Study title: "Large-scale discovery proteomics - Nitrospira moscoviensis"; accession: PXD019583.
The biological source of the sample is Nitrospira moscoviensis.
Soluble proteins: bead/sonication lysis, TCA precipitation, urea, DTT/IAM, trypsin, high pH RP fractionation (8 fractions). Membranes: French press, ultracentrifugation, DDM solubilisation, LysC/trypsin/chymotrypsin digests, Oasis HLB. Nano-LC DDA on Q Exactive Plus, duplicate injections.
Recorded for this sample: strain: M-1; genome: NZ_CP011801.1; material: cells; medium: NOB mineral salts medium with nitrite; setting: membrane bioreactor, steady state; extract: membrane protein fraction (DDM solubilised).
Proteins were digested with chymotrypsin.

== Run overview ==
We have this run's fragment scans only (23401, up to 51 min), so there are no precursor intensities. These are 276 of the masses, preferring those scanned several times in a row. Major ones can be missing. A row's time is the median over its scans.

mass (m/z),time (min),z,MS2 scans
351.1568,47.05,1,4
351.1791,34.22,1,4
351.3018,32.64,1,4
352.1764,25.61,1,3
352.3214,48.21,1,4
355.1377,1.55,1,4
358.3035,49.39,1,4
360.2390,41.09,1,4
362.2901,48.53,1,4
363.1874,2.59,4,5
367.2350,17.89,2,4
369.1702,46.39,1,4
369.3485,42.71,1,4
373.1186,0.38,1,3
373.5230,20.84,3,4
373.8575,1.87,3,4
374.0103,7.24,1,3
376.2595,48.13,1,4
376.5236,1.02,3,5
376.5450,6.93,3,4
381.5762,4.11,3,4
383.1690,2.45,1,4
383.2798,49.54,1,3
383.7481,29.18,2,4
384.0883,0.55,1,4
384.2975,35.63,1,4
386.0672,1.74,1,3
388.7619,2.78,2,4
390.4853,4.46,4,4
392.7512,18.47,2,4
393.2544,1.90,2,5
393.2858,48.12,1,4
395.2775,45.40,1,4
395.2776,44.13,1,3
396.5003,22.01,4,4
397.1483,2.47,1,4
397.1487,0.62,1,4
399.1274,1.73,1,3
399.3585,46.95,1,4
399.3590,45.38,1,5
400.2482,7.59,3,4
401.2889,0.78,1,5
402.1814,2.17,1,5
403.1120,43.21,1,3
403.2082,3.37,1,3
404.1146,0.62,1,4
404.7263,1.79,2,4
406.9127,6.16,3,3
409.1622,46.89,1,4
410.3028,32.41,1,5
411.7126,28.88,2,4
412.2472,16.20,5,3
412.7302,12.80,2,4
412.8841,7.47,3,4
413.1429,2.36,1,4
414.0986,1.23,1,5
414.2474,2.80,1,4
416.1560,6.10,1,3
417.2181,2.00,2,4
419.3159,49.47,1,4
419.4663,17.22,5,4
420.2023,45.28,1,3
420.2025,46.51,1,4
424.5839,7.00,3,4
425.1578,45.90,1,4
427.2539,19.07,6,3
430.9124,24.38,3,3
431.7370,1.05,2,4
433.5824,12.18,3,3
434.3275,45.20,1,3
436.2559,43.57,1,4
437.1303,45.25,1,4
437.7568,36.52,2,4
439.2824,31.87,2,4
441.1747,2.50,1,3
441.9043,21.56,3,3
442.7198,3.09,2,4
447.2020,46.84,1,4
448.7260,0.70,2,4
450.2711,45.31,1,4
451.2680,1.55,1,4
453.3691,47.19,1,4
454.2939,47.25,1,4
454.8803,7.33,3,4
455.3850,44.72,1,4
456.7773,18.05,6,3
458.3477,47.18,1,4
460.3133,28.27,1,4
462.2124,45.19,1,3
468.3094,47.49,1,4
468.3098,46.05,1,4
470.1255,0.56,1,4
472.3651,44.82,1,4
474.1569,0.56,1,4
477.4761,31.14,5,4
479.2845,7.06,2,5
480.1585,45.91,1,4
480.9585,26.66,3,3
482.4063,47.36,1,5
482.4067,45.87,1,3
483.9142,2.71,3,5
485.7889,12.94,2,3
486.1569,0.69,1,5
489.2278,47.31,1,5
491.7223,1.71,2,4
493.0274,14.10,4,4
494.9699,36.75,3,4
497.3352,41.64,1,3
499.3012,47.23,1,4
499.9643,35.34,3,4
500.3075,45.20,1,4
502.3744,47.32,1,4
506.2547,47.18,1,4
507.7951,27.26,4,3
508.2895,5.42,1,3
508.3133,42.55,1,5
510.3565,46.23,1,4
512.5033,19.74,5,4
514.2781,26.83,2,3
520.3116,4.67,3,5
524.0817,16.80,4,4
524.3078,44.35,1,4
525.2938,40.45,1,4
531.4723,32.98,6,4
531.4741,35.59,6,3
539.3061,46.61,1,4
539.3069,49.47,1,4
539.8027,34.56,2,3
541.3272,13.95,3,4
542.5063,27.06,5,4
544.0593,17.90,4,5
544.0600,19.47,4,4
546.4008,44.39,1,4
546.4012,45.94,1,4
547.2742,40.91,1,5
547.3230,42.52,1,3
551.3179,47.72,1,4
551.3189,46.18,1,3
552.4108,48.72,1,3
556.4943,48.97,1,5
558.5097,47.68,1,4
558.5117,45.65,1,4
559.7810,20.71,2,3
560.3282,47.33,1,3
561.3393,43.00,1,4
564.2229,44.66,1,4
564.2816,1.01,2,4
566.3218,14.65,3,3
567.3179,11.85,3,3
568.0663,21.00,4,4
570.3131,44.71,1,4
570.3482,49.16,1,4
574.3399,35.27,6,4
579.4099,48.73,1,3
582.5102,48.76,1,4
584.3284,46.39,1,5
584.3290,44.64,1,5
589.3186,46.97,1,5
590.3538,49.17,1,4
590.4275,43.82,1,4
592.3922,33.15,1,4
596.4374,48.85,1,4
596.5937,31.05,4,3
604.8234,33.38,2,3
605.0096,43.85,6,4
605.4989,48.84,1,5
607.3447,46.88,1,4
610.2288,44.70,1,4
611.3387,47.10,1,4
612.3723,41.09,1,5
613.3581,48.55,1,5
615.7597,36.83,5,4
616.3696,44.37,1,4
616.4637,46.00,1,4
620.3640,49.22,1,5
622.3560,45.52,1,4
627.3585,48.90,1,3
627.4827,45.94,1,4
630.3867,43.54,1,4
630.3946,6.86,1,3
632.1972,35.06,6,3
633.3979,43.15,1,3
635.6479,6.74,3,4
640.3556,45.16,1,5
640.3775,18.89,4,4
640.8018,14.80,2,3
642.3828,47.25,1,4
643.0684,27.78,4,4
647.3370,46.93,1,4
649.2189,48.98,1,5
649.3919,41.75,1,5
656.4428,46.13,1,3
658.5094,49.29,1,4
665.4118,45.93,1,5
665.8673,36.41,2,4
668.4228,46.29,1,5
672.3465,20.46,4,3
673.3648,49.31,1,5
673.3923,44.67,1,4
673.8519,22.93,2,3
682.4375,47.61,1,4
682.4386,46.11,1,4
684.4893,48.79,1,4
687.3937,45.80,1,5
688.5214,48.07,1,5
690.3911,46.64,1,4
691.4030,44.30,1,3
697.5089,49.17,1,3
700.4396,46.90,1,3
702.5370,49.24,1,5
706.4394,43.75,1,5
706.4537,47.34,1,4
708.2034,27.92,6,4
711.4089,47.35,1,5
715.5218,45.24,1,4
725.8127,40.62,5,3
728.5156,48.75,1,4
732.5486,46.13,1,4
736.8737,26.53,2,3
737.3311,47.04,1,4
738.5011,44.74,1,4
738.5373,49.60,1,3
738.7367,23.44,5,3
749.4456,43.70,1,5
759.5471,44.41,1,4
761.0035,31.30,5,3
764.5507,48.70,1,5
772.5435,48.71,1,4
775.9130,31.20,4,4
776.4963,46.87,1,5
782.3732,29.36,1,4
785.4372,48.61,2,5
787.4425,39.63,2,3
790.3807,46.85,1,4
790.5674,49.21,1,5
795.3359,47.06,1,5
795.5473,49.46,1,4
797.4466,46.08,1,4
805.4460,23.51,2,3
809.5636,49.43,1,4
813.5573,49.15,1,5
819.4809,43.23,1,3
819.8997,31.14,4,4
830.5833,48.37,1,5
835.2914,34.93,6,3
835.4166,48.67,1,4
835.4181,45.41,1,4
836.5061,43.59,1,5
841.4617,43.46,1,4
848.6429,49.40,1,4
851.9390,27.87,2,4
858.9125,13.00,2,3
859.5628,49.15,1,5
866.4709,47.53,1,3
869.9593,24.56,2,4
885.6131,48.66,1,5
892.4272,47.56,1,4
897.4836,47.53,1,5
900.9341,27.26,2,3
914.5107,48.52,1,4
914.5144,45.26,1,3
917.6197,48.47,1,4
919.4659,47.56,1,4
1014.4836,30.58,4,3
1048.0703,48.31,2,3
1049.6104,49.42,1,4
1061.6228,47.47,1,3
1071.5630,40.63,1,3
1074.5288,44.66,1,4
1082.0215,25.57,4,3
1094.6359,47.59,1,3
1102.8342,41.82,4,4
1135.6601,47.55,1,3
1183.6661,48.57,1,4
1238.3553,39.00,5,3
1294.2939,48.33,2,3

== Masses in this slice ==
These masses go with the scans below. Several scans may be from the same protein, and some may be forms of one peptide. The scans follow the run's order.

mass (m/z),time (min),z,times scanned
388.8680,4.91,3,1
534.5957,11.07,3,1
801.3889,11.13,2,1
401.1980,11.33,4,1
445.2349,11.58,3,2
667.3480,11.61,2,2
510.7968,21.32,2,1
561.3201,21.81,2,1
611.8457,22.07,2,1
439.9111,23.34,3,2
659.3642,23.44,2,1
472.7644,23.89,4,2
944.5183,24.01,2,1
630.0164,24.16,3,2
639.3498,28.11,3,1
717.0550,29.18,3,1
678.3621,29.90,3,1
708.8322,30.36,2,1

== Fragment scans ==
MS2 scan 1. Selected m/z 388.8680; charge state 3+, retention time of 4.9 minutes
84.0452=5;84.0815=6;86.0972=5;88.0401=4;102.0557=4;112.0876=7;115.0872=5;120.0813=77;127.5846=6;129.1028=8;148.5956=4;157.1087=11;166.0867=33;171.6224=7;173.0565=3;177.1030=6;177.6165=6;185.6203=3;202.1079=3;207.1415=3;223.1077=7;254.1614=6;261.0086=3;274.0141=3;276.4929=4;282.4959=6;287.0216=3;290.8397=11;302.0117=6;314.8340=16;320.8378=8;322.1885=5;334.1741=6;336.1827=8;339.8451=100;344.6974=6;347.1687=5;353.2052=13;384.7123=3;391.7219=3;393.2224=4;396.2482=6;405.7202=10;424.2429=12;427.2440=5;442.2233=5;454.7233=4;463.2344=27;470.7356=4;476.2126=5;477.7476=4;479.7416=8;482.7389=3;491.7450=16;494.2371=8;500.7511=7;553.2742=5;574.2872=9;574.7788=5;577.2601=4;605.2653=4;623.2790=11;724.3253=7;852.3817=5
Peak assignments: 166.09 (y1); 223.11 (y2); 494.24 (y4); 623.28 (y5); 724.33 (y6); 852.38 (y8); 157.11 (b2++); 185.62 (b3++); 336.18 (b6++); 605.27 (y5-H2O); 148.60 (b2-NH3++); 353.21 (b3-NH3); 177.10 (b3-NH3++); 424.24 (b4-NH3); 405.72 (b7-NH3++); 463.23 (b8-NH3++); 491.75 (b9-NH3++); 173.06 (internal-DG); 84.05 (imm. E-H2O); 88.04 (imm. D); 102.06 (imm. E); 112.09 (imm. R-NH3); 120.08 (imm. F)
Best candidate: RRGATERDGF
Certainty: very strong

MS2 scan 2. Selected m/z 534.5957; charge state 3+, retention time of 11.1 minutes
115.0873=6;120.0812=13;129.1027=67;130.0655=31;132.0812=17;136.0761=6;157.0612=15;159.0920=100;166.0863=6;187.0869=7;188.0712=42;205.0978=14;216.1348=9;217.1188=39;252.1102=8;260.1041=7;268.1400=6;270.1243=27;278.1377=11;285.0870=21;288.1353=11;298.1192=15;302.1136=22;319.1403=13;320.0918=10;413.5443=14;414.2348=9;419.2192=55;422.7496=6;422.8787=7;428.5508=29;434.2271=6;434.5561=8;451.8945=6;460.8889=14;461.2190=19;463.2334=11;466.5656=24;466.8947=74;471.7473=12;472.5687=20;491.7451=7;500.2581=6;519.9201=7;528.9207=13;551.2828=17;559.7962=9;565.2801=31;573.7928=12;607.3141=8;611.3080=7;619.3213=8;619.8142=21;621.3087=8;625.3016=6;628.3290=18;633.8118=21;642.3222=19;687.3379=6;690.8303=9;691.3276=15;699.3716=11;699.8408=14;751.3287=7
Peak assignments: 205.10 (y1); 319.14 (y2); 414.23 (b7++); 471.75 (b8++); 500.26 (b9++); 573.79 (b10++); 642.32 (b11++); 187.09 (y1-H2O); 302.11 (y2-NH3); 463.23 (b8-NH3++); 491.75 (b9-NH3++); 565.28 (b10-NH3++); 633.81 (b11-NH3++); 690.83 (b12-NH3++); 528.92 (parent-NH3+++); 120.08 (imm. F); 159.09 (imm. W)
Best candidate: RRGATERDGFHNW
Certainty: very strong

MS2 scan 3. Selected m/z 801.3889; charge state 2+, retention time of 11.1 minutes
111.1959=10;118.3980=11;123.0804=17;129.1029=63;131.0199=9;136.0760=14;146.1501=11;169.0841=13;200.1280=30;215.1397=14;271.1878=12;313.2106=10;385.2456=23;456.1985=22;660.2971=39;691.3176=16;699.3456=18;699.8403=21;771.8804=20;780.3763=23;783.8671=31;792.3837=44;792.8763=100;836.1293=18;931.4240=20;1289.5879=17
Relative to scan 1, this peptide measures about 437.18 Da heavier. Shifted by that mass: scan 1's y2 to 660.30 (y5 here), y4 to 931.42 (y7 here), y8 to 1289.59 (y11 here).
Peak assignments: 456.20 (y3); 660.30 (y5); 931.42 (y7); 1289.59 (y11); 313.21 (b2); 699.35 (b12++); 792.38 (parent-H2O++); 792.88 (parent-NH3++)
Best candidate: RRGATERDGFHNW
Certainty: strong

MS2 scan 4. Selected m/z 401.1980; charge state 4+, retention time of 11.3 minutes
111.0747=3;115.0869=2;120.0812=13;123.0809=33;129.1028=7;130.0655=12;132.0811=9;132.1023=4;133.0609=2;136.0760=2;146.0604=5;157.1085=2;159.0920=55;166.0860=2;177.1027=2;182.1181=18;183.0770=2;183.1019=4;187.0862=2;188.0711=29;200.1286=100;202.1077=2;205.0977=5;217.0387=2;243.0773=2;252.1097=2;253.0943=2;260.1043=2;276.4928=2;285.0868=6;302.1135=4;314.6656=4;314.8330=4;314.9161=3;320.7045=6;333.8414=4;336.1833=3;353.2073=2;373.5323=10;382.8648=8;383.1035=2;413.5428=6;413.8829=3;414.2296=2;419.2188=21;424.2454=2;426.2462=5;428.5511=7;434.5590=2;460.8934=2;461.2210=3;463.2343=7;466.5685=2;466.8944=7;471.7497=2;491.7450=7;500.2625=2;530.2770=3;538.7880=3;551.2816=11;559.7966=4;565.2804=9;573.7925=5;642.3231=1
The same neutral mass as scan 2, in a different charge state and at about the same time. Shared peaks include scan 2's b7++, b8++, b9++, b10++, b11++ and y1.
Peak assignments: 205.10 (y1); 157.11 (b2++); 336.18 (b6++); 414.23 (b7++); 276.49 (b7+++); 471.75 (b8++); 314.83 (b8+++); 500.26 (b9++); 333.84 (b9+++); 573.79 (b10++); 382.86 (b10+++); 642.32 (b11++); 428.55 (b11+++); 466.57 (b12+++); 187.09 (y1-H2O); 302.11 (y2-NH3); 353.21 (b3-NH3); 424.25 (b4-NH3); 463.23 (b8-NH3++); 491.75 (b9-NH3++); 565.28 (b10-NH3++); 120.08 (imm. F); 159.09 (imm. W)
Best candidate: RRGATERDGFHNW
Certainty: very strong

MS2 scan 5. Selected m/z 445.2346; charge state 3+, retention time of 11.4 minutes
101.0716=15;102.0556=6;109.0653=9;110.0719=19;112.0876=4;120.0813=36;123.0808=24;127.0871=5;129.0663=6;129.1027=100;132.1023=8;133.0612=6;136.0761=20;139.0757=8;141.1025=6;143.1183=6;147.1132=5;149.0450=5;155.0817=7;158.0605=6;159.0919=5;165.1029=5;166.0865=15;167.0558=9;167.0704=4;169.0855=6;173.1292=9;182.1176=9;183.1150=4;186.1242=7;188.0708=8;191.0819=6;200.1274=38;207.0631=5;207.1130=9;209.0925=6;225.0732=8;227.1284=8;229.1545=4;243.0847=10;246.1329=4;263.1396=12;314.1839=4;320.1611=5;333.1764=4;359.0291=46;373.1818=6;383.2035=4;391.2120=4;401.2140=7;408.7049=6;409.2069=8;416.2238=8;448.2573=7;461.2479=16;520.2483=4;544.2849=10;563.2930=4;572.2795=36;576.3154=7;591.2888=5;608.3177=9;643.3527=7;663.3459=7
Peak assignments: 166.09 (y1); 263.14 (y2); 320.16 (y3); 448.26 (y4); 576.32 (y6); 663.35 (y7); 373.18 (b3); 572.28 (b5); 544.28 (a5); 101.07 (imm. Q); 102.06 (imm. E); 112.09 (imm. R-NH3); 120.08 (imm. F)
Best candidate: RESAQVSGAKGPF
Certainty: very strong

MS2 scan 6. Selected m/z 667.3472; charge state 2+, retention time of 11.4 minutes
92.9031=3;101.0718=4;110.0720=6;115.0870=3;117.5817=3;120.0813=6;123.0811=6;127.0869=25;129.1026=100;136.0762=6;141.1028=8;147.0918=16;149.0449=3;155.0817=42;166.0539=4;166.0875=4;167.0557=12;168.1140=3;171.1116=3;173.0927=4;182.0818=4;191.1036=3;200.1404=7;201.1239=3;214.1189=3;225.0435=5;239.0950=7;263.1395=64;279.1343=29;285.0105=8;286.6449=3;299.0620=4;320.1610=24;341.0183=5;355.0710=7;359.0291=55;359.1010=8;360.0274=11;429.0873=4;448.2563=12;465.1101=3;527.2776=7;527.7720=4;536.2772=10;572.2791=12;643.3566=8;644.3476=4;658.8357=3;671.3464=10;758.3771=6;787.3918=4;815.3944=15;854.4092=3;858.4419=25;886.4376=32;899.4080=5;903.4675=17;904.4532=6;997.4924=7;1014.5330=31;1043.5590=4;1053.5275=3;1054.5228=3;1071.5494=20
The same neutral mass as scan 5, in a different charge state and at about the same time. Recurring here: scan 5's b5, y1, y2, y3 and y4.
Peak assignments: 166.09 (y1); 263.14 (y2); 320.16 (y3); 448.26 (y4); 572.28 (b5); 671.35 (b6); 758.38 (b7); 815.39 (b8); 886.44 (b9); 1014.53 (b10); 1071.55 (b11); 536.28 (b11++); 1054.52 (b11-NH3); 527.28 (b11-H2O++); 527.77 (b11-NH3++); 643.36 (a6); 858.44 (a9); 1043.56 (a11); 658.84 (parent-NH3++); 101.07 (imm. Q); 120.08 (imm. F)
Best candidate: RESAQVSGAKGPF
Certainty: very strong

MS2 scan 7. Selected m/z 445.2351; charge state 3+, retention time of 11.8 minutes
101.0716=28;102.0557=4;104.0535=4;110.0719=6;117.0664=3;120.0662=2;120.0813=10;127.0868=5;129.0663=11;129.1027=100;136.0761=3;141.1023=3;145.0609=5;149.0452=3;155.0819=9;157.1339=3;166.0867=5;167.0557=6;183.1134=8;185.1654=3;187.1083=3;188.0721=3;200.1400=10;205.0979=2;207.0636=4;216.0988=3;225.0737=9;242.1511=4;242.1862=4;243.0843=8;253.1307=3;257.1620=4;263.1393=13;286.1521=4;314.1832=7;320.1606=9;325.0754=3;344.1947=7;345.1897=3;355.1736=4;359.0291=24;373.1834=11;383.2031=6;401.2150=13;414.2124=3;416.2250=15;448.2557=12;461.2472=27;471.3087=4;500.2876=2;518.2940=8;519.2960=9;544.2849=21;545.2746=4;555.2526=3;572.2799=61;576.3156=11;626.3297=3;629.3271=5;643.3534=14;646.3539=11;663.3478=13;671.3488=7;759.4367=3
The same precursor as scan 5 and at about the same time. Recurring here: scan 5's b3, b5, y1, y2, y3, y4, y6 and y7.
Peak assignments: 166.09 (y1); 263.14 (y2); 320.16 (y3); 448.26 (y4); 519.30 (y5); 576.32 (y6); 663.35 (y7); 286.15 (b2); 373.18 (b3); 572.28 (b5); 671.35 (b6); 355.17 (b3-H2O); 555.25 (b5-NH3); 345.19 (a3); 544.28 (a5); 643.35 (a6); 216.10 (internal-SGA); 257.16 (internal-GAK); 314.18 (internal-GAKG); 344.19 (internal-SGAK); 101.07 (imm. Q); 102.06 (imm. E); 120.08 (imm. F)
Best candidate: RESAQVSGAKGPF
Certainty: very strong

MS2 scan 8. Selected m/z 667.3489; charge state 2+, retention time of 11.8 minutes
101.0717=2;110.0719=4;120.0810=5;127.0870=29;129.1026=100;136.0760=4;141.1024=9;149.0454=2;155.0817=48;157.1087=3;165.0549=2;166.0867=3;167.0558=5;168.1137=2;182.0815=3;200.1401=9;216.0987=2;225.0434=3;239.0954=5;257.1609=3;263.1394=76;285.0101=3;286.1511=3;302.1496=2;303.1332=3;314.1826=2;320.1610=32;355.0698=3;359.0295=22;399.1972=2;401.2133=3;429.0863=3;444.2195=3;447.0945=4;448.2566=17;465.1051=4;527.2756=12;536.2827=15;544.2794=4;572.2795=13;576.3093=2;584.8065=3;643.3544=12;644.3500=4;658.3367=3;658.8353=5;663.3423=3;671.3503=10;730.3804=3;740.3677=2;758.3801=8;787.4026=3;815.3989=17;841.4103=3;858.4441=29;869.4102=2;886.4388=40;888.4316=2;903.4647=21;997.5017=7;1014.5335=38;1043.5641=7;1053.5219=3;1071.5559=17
Same neutral mass as scan 7, at another charge and at about the same time. Shared peaks include scan 7's b5, b6, y1, y2, y3, y4, y6 and y7.
Peak assignments: 166.09 (y1); 263.14 (y2); 320.16 (y3); 448.26 (y4); 576.31 (y6); 663.34 (y7); 286.15 (b2); 444.22 (b4); 572.28 (b5); 671.35 (b6); 758.38 (b7); 815.40 (b8); 886.44 (b9); 1014.53 (b10); 1071.56 (b11); 536.28 (b11++); 584.81 (b12++); 302.15 (y3-H2O); 740.37 (b7-H2O); 399.20 (b8-H2O++); 869.41 (b9-NH3); 997.50 (b10-NH3); 527.28 (b11-H2O++); 643.35 (a6); 730.38 (a7); 787.40 (a8); 858.44 (a9); 1043.56 (a11); 658.34 (parent-H2O++); 658.84 (parent-NH3++); 127.09 (internal-GP-CO); 155.08 (internal-GP); 200.14 (internal-AK); 216.10 (internal-SGA); 257.16 (internal-GAK); 314.18 (internal-GAKG); 101.07 (imm. Q); 120.08 (imm. F)
Best candidate: RESAQVSGAKGPF
Certainty: very strong

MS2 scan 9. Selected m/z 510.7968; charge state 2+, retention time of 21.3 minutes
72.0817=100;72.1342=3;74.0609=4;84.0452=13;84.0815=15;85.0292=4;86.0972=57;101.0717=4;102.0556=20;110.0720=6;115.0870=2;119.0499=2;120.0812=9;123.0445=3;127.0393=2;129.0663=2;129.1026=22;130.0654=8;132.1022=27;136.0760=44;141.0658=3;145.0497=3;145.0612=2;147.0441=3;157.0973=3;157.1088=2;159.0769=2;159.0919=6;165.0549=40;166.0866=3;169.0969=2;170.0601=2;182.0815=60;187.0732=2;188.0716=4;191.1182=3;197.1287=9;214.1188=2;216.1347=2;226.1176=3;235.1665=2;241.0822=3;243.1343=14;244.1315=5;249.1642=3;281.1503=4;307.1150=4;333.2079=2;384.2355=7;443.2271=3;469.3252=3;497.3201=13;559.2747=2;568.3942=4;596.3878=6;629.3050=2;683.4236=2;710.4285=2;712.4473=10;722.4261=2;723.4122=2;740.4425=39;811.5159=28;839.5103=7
Peak assignments: 182.08 (y1); 281.15 (y2); 384.24 (b3); 497.32 (b4); 249.16 (b4++); 596.39 (b5); 683.42 (b6); 740.44 (b7); 839.51 (b8); 333.21 (b6-H2O++); 722.43 (b7-H2O); 723.41 (b7-NH3); 469.33 (a4); 568.39 (a5); 712.45 (a7); 811.52 (a8); 129.10 (internal-GV-CO); 145.06 (internal-SG); 157.10 (internal-GV); 226.12 (internal-VSG-H2O); 244.13 (internal-VSG); 72.08 (imm. V); 86.10 (imm. L/I); 136.08 (imm. Y)
Best candidate: RNLIVSGVY
Certainty: very strong

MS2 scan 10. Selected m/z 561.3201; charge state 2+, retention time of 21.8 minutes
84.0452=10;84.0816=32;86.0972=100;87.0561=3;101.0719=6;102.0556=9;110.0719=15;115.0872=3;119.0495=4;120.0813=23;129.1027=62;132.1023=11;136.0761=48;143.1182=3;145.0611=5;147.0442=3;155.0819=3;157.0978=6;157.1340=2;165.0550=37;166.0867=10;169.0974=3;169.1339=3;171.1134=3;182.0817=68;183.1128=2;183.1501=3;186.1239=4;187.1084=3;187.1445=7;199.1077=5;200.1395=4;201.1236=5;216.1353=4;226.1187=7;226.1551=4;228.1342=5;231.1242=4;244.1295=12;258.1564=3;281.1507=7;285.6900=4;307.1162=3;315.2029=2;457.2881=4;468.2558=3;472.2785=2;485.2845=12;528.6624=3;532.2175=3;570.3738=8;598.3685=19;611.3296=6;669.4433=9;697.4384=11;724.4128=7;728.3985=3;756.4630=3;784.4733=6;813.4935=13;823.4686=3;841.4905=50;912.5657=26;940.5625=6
Compared with scan 9, the neutral mass is about 101.05 Da heavier. The peaks in common include scan 9's y1 and y2. Shifted by that mass: scan 9's b3 to 485.28 (b4 here), b4 to 598.37 (b5 here), b5 to 697.44 (b6 here), b6 to 784.47 (b7 here), b7 to 841.49 (b8 here).
Peak assignments: 182.08 (y1); 281.15 (y2); 258.16 (b2); 485.28 (b4); 598.37 (b5); 697.44 (b6); 784.47 (b7); 841.49 (b8); 940.56 (b9); 468.26 (b4-NH3); 457.29 (a4); 570.37 (a5); 669.44 (a6); 813.49 (a8); 912.57 (a9); 129.10 (internal-GV-CO); 145.06 (internal-SG); 157.10 (internal-GV); 169.10 (internal-VS-H2O); 187.11 (internal-VS); 200.14 (internal-NL-CO); 226.12 (internal-VSG-H2O); 228.13 (internal-NL); 244.13 (internal-VSG); 86.10 (imm. L/I); 87.06 (imm. N); 136.08 (imm. Y)
Best candidate: TRNLIVSGVY
Certainty: very strong

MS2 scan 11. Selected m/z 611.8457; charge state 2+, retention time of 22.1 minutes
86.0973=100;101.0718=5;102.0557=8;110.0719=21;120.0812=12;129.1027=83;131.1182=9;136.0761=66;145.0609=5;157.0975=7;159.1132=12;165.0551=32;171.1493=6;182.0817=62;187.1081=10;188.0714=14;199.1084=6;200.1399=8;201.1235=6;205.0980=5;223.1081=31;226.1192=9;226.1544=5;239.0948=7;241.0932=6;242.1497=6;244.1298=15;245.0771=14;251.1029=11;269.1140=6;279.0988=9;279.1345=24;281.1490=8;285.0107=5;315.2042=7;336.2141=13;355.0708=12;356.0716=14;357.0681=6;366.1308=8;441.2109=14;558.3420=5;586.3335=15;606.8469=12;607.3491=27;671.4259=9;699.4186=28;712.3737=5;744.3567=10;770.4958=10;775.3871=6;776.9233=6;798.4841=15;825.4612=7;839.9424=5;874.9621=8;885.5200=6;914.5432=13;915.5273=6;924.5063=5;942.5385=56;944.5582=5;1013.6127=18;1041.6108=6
Against scan 10, the neutral mass is about 101.05 Da heavier. Recurring here: scan 10's y1 and y2. Shifted by that mass: scan 10's b4 to 586.33 (b5 here), b5 to 699.42 (b6 here), b6 to 798.48 (b7 here), b7 to 885.52 (b8 here), b8 to 942.54 (b9 here).
Peak assignments: 182.08 (y1); 281.15 (y2); 586.33 (b5); 699.42 (b6); 798.48 (b7); 885.52 (b8); 942.54 (b9); 1041.61 (b10); 558.34 (a5); 671.43 (a6); 770.50 (a7); 914.54 (a9); 1013.61 (a10); 226.12 (internal-VSG-H2O); 244.13 (internal-VSG); 86.10 (imm. L/I); 136.08 (imm. Y)
Best candidate: TTRNLIVSGVY
Certainty: very strong

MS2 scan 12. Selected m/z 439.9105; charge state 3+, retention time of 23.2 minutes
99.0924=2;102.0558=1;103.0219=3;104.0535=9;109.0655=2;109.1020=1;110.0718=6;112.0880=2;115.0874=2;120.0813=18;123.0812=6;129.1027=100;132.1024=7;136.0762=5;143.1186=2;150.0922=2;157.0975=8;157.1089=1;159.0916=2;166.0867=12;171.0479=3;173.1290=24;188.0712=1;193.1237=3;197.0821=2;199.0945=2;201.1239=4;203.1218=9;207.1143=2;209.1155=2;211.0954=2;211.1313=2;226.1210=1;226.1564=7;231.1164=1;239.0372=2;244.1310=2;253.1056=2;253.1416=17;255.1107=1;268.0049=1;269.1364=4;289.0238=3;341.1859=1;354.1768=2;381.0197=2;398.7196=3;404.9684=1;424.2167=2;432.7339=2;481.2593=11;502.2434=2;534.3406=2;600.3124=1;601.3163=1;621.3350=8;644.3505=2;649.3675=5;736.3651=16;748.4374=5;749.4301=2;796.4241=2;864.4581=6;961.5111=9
Peak assignments: 166.09 (y1); 621.34 (y5); 736.37 (y6); 864.46 (y7); 432.73 (y7++); 961.51 (y8); 481.26 (y8++); 157.10 (b2); 244.13 (b3); 424.22 (y7-NH3++); 226.12 (b3-H2O); 129.10 (a2); 173.13 (internal-SL-CO); 201.12 (internal-SL); 226.16 (internal-PK); 102.06 (imm. E); 112.09 (imm. R-NH3); 120.08 (imm. F)
Best candidate: GVSLPKDGRLEF
Certainty: very strong

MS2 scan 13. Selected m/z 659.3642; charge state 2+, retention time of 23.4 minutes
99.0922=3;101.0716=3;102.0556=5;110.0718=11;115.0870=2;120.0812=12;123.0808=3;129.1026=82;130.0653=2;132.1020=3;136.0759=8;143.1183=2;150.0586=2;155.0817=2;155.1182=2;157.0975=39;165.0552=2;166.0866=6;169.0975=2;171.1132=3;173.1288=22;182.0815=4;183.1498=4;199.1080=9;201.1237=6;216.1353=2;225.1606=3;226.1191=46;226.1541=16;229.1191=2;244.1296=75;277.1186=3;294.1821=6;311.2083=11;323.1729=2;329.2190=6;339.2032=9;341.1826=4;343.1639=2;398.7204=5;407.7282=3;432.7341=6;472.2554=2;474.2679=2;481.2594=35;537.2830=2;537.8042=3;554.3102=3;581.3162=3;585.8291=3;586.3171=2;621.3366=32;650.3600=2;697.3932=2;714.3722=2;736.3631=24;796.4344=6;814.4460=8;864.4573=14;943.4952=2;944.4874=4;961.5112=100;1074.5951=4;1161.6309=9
Same neutral mass as scan 12, in a different charge state and at about the same time. The peaks in common include that scan's b3, y1, y5, y6, y7, y7++, y8 and y8++.
Peak assignments: 166.09 (y1); 621.34 (y5); 736.36 (y6); 864.46 (y7); 432.73 (y7++); 961.51 (y8); 481.26 (y8++); 1074.60 (y9); 537.80 (y9++); 1161.63 (y10); 581.32 (y10++); 157.10 (b2); 244.13 (b3); 697.39 (b7); 277.12 (y2-H2O); 943.50 (y8-H2O); 944.49 (y8-NH3); 472.26 (y8-H2O++); 226.12 (b3-H2O); 339.20 (b4-H2O); 129.10 (a2); 216.14 (a3); 650.36 (parent-H2O++); 173.13 (internal-SL-CO); 201.12 (internal-SL); 226.15 (internal-PK); 341.18 (internal-PKD); 102.06 (imm. E); 120.08 (imm. F)
Best candidate: GVSLPKDGRLEF
Certainty: very strong

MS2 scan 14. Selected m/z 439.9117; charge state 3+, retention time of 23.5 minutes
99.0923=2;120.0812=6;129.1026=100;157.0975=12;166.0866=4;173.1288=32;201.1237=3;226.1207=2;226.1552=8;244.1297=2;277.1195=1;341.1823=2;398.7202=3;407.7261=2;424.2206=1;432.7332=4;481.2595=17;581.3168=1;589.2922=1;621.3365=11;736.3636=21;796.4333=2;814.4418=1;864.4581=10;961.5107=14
The same neutral mass as scan 13, in a different charge state and at about the same time. Shared peaks include that scan's y1, y5, y6, y7, y7++, y8, y8++ and y10++.
Peak assignments: 166.09 (y1); 621.34 (y5); 736.36 (y6); 864.46 (y7); 432.73 (y7++); 961.51 (y8); 481.26 (y8++); 581.32 (y10++); 157.10 (b2); 244.13 (b3); 277.12 (y2-H2O); 424.22 (y7-NH3++); 226.12 (b3-H2O); 129.10 (a2); 173.13 (internal-SL-CO); 201.12 (internal-SL); 226.16 (internal-PK); 341.18 (internal-PKD); 120.08 (imm. F)
Best candidate: GVSLPKDGRLEF
Certainty: very strong

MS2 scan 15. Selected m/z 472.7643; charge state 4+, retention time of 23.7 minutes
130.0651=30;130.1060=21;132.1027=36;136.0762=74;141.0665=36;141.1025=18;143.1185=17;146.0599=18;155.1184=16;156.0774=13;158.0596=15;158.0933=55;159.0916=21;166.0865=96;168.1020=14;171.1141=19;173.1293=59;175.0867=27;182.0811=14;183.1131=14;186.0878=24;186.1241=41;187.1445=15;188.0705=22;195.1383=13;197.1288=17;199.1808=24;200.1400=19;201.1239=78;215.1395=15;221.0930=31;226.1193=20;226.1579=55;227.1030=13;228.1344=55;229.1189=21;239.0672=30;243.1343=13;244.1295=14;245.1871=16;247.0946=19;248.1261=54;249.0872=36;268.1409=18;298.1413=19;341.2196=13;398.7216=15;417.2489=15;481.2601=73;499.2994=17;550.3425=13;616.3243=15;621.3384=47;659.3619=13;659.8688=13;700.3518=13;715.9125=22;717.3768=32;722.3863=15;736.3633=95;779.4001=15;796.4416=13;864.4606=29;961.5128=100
Against scan 13, this peptide measures about 570.31 Da heavier. The peaks in common include scan 13's y1, y5, y6, y7, y8 and y8++.
Peak assignments: 166.09 (y1); 621.34 (y5); 736.36 (y6); 864.46 (y7); 961.51 (y8); 481.26 (y8++); 659.36 (y12++); 715.91 (y13++); 186.09 (b2); 398.72 (b9-H2O++); 158.09 (a2); 226.12 (internal-GVS-H2O); 244.13 (internal-GVS); 659.87 (y12++ isotope)
Best candidate: NASGKLGVSLPKDGRLEF
Certainty: strong

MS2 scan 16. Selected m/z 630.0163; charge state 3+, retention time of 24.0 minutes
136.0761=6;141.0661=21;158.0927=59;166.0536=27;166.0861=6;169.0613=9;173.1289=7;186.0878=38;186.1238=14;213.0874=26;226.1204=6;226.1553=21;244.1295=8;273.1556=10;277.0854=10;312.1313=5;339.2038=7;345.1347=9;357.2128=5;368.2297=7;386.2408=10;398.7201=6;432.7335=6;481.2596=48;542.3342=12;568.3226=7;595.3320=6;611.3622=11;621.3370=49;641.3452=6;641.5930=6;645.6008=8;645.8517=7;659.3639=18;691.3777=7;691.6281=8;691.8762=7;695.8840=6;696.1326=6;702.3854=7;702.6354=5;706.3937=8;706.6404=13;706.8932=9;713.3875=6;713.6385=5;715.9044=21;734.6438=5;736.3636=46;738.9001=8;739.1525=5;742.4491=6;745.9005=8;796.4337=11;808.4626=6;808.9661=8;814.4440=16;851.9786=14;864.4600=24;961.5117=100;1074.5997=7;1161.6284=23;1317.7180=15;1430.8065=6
The same neutral mass as scan 15, at another charge and at about the same time. Shared peaks include scan 15's y1, y5, y6, y7, y8, y8++, y12++ and y13++.
Peak assignments: 166.09 (y1); 621.34 (y5); 736.36 (y6); 864.46 (y7); 432.73 (y7++); 961.51 (y8); 481.26 (y8++); 1074.60 (y9); 1161.63 (y10); 1317.72 (y12); 659.36 (y12++); 1430.81 (y13); 715.90 (y13++); 808.46 (y15++); 851.98 (y16++); 186.09 (b2); 814.44 (b9); 706.89 (y13-H2O++); 169.06 (b2-NH3); 312.13 (b4-H2O); 796.43 (b9-H2O); 398.72 (b9-H2O++); 568.32 (b12-NH3++); 158.09 (a2); 186.12 (internal-GK); 226.16 (internal-PK); 244.13 (internal-KD); 273.16 (internal-SGK); 357.21 (internal-LGVS); 386.24 (internal-SGKL); 808.97 (y15++ isotope)
Best candidate: NASGKLGVSLPKDGRLEF
Certainty: very strong

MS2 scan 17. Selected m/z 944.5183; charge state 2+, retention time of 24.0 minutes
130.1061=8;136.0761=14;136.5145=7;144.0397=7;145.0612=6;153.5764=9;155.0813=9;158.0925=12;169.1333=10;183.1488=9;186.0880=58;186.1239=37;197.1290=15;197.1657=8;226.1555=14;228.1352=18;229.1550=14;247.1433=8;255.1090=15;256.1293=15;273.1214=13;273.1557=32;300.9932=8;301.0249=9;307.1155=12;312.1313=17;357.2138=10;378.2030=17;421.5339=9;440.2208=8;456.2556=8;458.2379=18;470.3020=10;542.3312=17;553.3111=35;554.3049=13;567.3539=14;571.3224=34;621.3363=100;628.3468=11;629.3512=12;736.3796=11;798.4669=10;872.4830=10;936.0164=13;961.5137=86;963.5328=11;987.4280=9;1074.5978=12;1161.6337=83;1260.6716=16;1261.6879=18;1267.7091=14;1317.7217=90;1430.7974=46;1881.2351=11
The same neutral mass as scan 16, in a different charge state and at about the same time. The peaks in common include scan 16's b2, y5, y8, y9, y10, y12 and y13.
Peak assignments: 621.34 (y5); 961.51 (y8); 1074.60 (y9); 1161.63 (y10); 1317.72 (y12); 1430.80 (y13); 186.09 (b2); 273.12 (b3); 458.24 (b5); 571.32 (b6); 628.35 (b7); 1267.71 (b13); 255.11 (b3-H2O); 312.13 (b4-H2O); 440.22 (b5-H2O); 553.31 (b6-H2O); 158.09 (a2); 936.02 (parent-NH3++); 145.06 (internal-SG); 186.12 (internal-GK); 226.16 (internal-PK); 273.16 (internal-SGK); 357.21 (internal-LGVS); 456.26 (internal-GRLE); 554.30 (internal-PKDGR)
Best candidate: NASGKLGVSLPKDGRLEF
Certainty: very strong

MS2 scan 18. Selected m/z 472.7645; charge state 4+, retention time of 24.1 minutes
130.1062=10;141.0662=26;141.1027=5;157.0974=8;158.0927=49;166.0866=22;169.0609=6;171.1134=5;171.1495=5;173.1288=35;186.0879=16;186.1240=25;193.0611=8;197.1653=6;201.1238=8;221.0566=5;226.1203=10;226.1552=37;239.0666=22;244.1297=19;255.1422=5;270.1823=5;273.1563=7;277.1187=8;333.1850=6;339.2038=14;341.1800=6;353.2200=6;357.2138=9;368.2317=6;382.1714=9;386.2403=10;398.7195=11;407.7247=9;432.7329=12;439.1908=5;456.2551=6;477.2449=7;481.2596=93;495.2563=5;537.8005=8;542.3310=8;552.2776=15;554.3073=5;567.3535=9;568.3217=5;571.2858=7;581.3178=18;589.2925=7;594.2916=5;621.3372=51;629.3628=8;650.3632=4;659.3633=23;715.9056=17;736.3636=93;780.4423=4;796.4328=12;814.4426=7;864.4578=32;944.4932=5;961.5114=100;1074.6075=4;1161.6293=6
The same precursor as scan 15 and at about the same time. The peaks in common include scan 15's y1, y5, y6, y7, y8, y8++, y12++ and y13++.
Peak assignments: 166.09 (y1); 621.34 (y5); 736.36 (y6); 864.46 (y7); 432.73 (y7++); 961.51 (y8); 481.26 (y8++); 537.80 (y9++); 1161.63 (y10); 581.32 (y10++); 659.36 (y12++); 715.91 (y13++); 568.32 (y16+++); 186.09 (b2); 814.44 (b9); 407.72 (b9++); 277.12 (y2-H2O); 944.49 (y8-NH3); 650.36 (y12-H2O++); 169.06 (b2-NH3); 796.43 (b9-H2O); 398.72 (b9-H2O++); 158.09 (a2); 157.10 (internal-GV); 171.11 (internal-LG); 173.13 (internal-SL-CO); 186.12 (internal-GK); 201.12 (internal-SL); 226.16 (internal-PK); 244.13 (internal-KD); 270.18 (internal-LGV); 273.16 (internal-SGK); 341.18 (internal-PKD); 357.21 (internal-LGVS); 386.24 (internal-SGKL); 456.26 (internal-GRLE); 554.31 (internal-PKDGR)
Best candidate: NASGKLGVSLPKDGRLEF
Certainty: very strong

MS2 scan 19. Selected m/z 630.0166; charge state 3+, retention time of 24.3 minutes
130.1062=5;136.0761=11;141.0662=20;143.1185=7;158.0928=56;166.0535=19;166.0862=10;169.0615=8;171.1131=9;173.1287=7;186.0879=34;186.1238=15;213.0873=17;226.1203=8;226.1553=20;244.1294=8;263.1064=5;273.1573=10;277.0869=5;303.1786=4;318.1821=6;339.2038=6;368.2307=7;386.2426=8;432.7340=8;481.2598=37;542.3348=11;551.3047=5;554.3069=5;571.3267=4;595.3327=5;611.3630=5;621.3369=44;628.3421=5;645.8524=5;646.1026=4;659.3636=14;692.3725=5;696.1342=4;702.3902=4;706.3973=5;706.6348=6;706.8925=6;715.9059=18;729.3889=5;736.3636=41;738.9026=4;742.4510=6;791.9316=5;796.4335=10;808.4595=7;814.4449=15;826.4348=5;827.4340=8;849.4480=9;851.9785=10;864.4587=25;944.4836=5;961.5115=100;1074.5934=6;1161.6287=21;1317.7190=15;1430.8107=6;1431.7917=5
The same neutral mass as scan 15, in a different charge state. Recurring here: scan 15's y1, y5, y6, y7, y8, y8++, y12++ and y13++.
Peak assignments: 166.09 (y1); 621.34 (y5); 736.36 (y6); 864.46 (y7); 432.73 (y7++); 961.51 (y8); 481.26 (y8++); 1074.59 (y9); 1161.63 (y10); 1317.72 (y12); 659.36 (y12++); 1430.81 (y13); 715.91 (y13++); 808.46 (y15++); 851.98 (y16++); 186.09 (b2); 571.33 (b6); 628.34 (b7); 814.44 (b9); 944.48 (y8-NH3); 169.06 (b2-NH3); 796.43 (b9-H2O); 158.09 (a2); 143.12 (internal-LG-CO); 171.11 (internal-LG); 186.12 (internal-GK); 226.16 (internal-PK); 244.13 (internal-KD); 273.16 (internal-SGK); 386.24 (internal-SGKL); 554.31 (internal-PKDGR)
Best candidate: NASGKLGVSLPKDGRLEF
Certainty: very strong

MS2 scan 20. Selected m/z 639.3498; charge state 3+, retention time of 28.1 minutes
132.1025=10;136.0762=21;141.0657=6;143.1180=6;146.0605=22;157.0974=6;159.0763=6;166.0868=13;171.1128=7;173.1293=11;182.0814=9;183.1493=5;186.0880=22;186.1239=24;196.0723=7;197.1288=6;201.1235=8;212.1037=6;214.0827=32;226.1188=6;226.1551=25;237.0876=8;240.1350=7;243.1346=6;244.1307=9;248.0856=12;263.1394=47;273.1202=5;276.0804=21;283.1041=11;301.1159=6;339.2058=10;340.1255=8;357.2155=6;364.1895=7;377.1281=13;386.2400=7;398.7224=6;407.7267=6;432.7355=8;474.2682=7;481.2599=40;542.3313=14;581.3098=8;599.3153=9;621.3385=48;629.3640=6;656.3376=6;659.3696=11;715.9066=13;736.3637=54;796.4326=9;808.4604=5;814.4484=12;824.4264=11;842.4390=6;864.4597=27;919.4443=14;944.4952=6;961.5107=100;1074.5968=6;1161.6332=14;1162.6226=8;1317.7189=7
Against scan 18, the neutral mass is about 28.00 Da heavier. Recurring here: scan 18's y6, y7, y7++, y8, y8++, y10, y12++ and y13++. Shifted by that mass: that scan's b2 to 214.08, b9 to 842.44.
Peak assignments: 166.09 (y1); 621.34 (y5); 736.36 (y6); 864.46 (y7); 432.74 (y7++); 961.51 (y8); 481.26 (y8++); 1074.60 (y9); 1161.63 (y10); 1317.72 (y12); 659.37 (y12++); 715.91 (y13++); 808.46 (y15++); 214.08 (b2); 301.12 (b3); 599.32 (b6); 656.34 (b7); 842.44 (b9); 944.50 (y8-NH3); 196.07 (b2-H2O); 283.10 (b3-H2O); 340.13 (b4-H2O); 824.43 (b9-H2O); 186.09 (a2); 273.12 (a3); 814.45 (a9); 141.07 (internal-AS-H2O); 143.12 (internal-LG-CO); 157.10 (internal-GV); 159.08 (internal-AS); 171.11 (internal-LG); 173.13 (internal-SL-CO); 186.12 (internal-GK); 201.12 (internal-SL); 226.16 (internal-PK); 243.13 (internal-LE); 244.13 (internal-KD); 357.22 (internal-LGVS); 386.24 (internal-SGKL)
Best candidate: [Formyl]-NASGKLGVSLPKDGRLEF
Certainty: strong

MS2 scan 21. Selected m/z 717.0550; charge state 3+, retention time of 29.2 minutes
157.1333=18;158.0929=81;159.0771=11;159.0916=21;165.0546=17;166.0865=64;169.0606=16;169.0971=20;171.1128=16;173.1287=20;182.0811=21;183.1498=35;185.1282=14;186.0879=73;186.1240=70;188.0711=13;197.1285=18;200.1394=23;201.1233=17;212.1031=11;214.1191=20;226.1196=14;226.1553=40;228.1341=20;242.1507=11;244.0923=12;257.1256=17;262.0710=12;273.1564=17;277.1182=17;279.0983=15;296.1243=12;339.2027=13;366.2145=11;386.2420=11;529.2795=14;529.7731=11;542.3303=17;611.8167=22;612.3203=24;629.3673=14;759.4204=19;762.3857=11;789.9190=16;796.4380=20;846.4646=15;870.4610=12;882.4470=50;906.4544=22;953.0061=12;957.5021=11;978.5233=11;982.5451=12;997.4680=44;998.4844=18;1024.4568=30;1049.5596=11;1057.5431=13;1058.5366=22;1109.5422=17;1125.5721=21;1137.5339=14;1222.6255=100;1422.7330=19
Against scan 18, the neutral mass is about 261.11 Da heavier. Recurring here: scan 18's b2 and y1. Moved by the same mass, divided by the ion's charge: that scan's y5 to 882.45 (y7 here), y6 to 997.47 (y8 here), y7 to 1125.57 (y9 here), y8 to 1222.63 (y10 here), y8++ to 611.82 (y10++ here).
Peak assignments: 166.09 (y1); 882.45 (y7); 997.47 (y8); 1125.57 (y9); 1222.63 (y10); 611.82 (y10++); 1422.73 (y12); 789.92 (y14++); 846.46 (y15++); 982.55 (y18++); 186.09 (b2); 169.06 (b2-NH3); 796.44 (b9-H2O); 158.09 (a2); 273.16 (internal-SGK); 386.24 (internal-SGKL); 612.32 (y10++ isotope)
Best candidate: NASGKLGVSLPKDGRLEFNF
Certainty: strong

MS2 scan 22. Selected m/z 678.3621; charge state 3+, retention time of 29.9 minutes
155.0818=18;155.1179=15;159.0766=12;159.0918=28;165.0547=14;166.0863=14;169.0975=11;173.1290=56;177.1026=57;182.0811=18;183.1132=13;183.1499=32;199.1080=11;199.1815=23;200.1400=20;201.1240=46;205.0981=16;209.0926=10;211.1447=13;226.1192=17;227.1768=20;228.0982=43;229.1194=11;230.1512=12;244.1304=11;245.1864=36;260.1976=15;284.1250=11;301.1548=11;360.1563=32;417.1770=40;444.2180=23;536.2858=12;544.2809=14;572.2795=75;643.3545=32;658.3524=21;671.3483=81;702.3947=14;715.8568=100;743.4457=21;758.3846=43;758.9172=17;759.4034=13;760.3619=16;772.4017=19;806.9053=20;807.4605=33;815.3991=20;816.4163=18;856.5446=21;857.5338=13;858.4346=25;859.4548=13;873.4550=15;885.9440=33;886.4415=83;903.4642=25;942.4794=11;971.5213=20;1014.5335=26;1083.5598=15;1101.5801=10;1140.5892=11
Against scan 8, this peptide measures about 699.38 Da heavier. Recurring here: scan 8's b4, b5, b6, b7, b8, b9, b10 and b11++.
Peak assignments: 245.19 (y2); 444.22 (b4); 572.28 (b5); 671.35 (b6); 758.38 (b7); 815.40 (b8); 886.44 (b9); 1014.53 (b10); 536.29 (b11++); 658.35 (b13++); 715.86 (b14++); 772.40 (b15++); 227.18 (y2-H2O); 806.91 (b16-H2O++); 885.94 (b18-H2O++); 942.48 (b19-H2O++); 544.28 (a5); 643.35 (a6); 226.12 (internal-VSG-H2O); 244.13 (internal-VSG); 360.16 (internal-PFD); 417.18 (internal-GPFD)
Best candidate: RESAQVSGAKGPFDLSASLL
Certainty: very strong

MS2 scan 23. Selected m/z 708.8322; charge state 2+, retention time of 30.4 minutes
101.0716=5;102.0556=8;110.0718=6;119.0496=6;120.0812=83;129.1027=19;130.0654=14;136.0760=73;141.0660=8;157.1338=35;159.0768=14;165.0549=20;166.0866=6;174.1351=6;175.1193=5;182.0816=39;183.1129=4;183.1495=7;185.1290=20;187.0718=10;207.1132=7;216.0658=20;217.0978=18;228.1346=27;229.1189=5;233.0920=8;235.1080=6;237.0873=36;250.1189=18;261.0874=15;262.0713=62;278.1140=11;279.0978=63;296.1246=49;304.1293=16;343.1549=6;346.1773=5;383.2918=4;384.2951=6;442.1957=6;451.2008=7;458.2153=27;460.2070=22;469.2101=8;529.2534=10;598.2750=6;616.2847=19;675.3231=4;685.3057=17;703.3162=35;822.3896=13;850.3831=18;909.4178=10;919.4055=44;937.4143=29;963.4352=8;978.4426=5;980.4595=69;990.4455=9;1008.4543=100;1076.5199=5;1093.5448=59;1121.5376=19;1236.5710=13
Peak assignments: 182.08 (y1); 296.12 (y2); 458.22 (b3); 529.25 (b4); 616.28 (b5); 703.32 (b6); 850.38 (b7); 937.41 (b8); 469.21 (b8++); 1008.45 (b9); 1121.54 (b10); 278.11 (y2-H2O); 279.10 (y2-NH3); 598.28 (b5-H2O); 685.31 (b6-H2O); 343.15 (b6-H2O++); 919.41 (b8-H2O); 460.21 (b8-H2O++); 990.45 (b9-H2O); 675.32 (a6); 822.39 (a7); 909.42 (a8); 980.46 (a9); 1093.54 (a10); 141.07 (internal-AS-H2O); 157.13 (internal-AI-CO); 159.08 (internal-AS); 185.13 (internal-AI); 187.07 (internal-DA); 207.11 (internal-SF-CO); 217.10 (internal-SF-H2O); 228.13 (internal-IN); 235.11 (internal-SF); 120.08 (imm. F); 136.08 (imm. Y)
Best candidate: RWDASSFSAINY
Certainty: very strong

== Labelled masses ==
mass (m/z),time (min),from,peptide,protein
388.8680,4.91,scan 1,RRGATERDGF,Putative Vitamin B12 transporter BtuB (A0A0K2GBC1)
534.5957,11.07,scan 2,RRGATERDGFHNW,Putative Vitamin B12 transporter BtuB (A0A0K2GBC1)
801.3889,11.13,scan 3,RRGATERDGFHNW,Putative Vitamin B12 transporter BtuB (A0A0K2GBC1)
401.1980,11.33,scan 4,RRGATERDGFHNW,Putative Vitamin B12 transporter BtuB (A0A0K2GBC1)
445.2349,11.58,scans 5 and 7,RESAQVSGAKGPF,Putative Vitamin B12 transporter BtuB (A0A0K2GBC1)
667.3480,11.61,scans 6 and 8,RESAQVSGAKGPF,Putative Vitamin B12 transporter BtuB (A0A0K2GBC1)
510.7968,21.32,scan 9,RNLIVSGVY,Putative Vitamin B12 transporter BtuB (A0A0K2GBC1)
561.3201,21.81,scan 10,TRNLIVSGVY,Putative Vitamin B12 transporter BtuB (A0A0K2GBC1)
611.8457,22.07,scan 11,TTRNLIVSGVY,Putative Vitamin B12 transporter BtuB (A0A0K2GBC1)
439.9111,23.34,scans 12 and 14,GVSLPKDGRLEF,Putative Vitamin B12 transporter BtuB (A0A0K2GBC1)
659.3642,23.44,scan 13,GVSLPKDGRLEF,Putative Vitamin B12 transporter BtuB (A0A0K2GBC1)
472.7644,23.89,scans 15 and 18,NASGKLGVSLPKDGRLEF,Putative Vitamin B12 transporter BtuB (A0A0K2GBC1)
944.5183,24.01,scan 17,NASGKLGVSLPKDGRLEF,Putative Vitamin B12 transporter BtuB (A0A0K2GBC1)
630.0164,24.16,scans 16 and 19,NASGKLGVSLPKDGRLEF,Putative Vitamin B12 transporter BtuB (A0A0K2GBC1)
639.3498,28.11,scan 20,[Formyl]-NASGKLGVSLPKDGRLEF,Putative Vitamin B12 transporter BtuB (A0A0K2GBC1)
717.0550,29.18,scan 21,NASGKLGVSLPKDGRLEFNF,Putative Vitamin B12 transporter BtuB (A0A0K2GBC1)
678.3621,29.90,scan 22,RESAQVSGAKGPFDLSASLL,Putative Vitamin B12 transporter BtuB (A0A0K2GBC1)
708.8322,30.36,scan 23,RWDASSFSAINY,Putative Vitamin B12 transporter BtuB (A0A0K2GBC1)

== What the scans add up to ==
- Scans 1, 2, 3, 4, 5, 6, 7, 8, 9, 10, 11, 12, 13, 14, 15, 16, 17, 18, 19, 20, 21, 22 and 23: 11 peptides of Putative Vitamin B12 transporter BtuB (NITMOv2_1830, A0A0K2GBC1). These scans cover residues 188-252 and 279-289 of its 674 residues.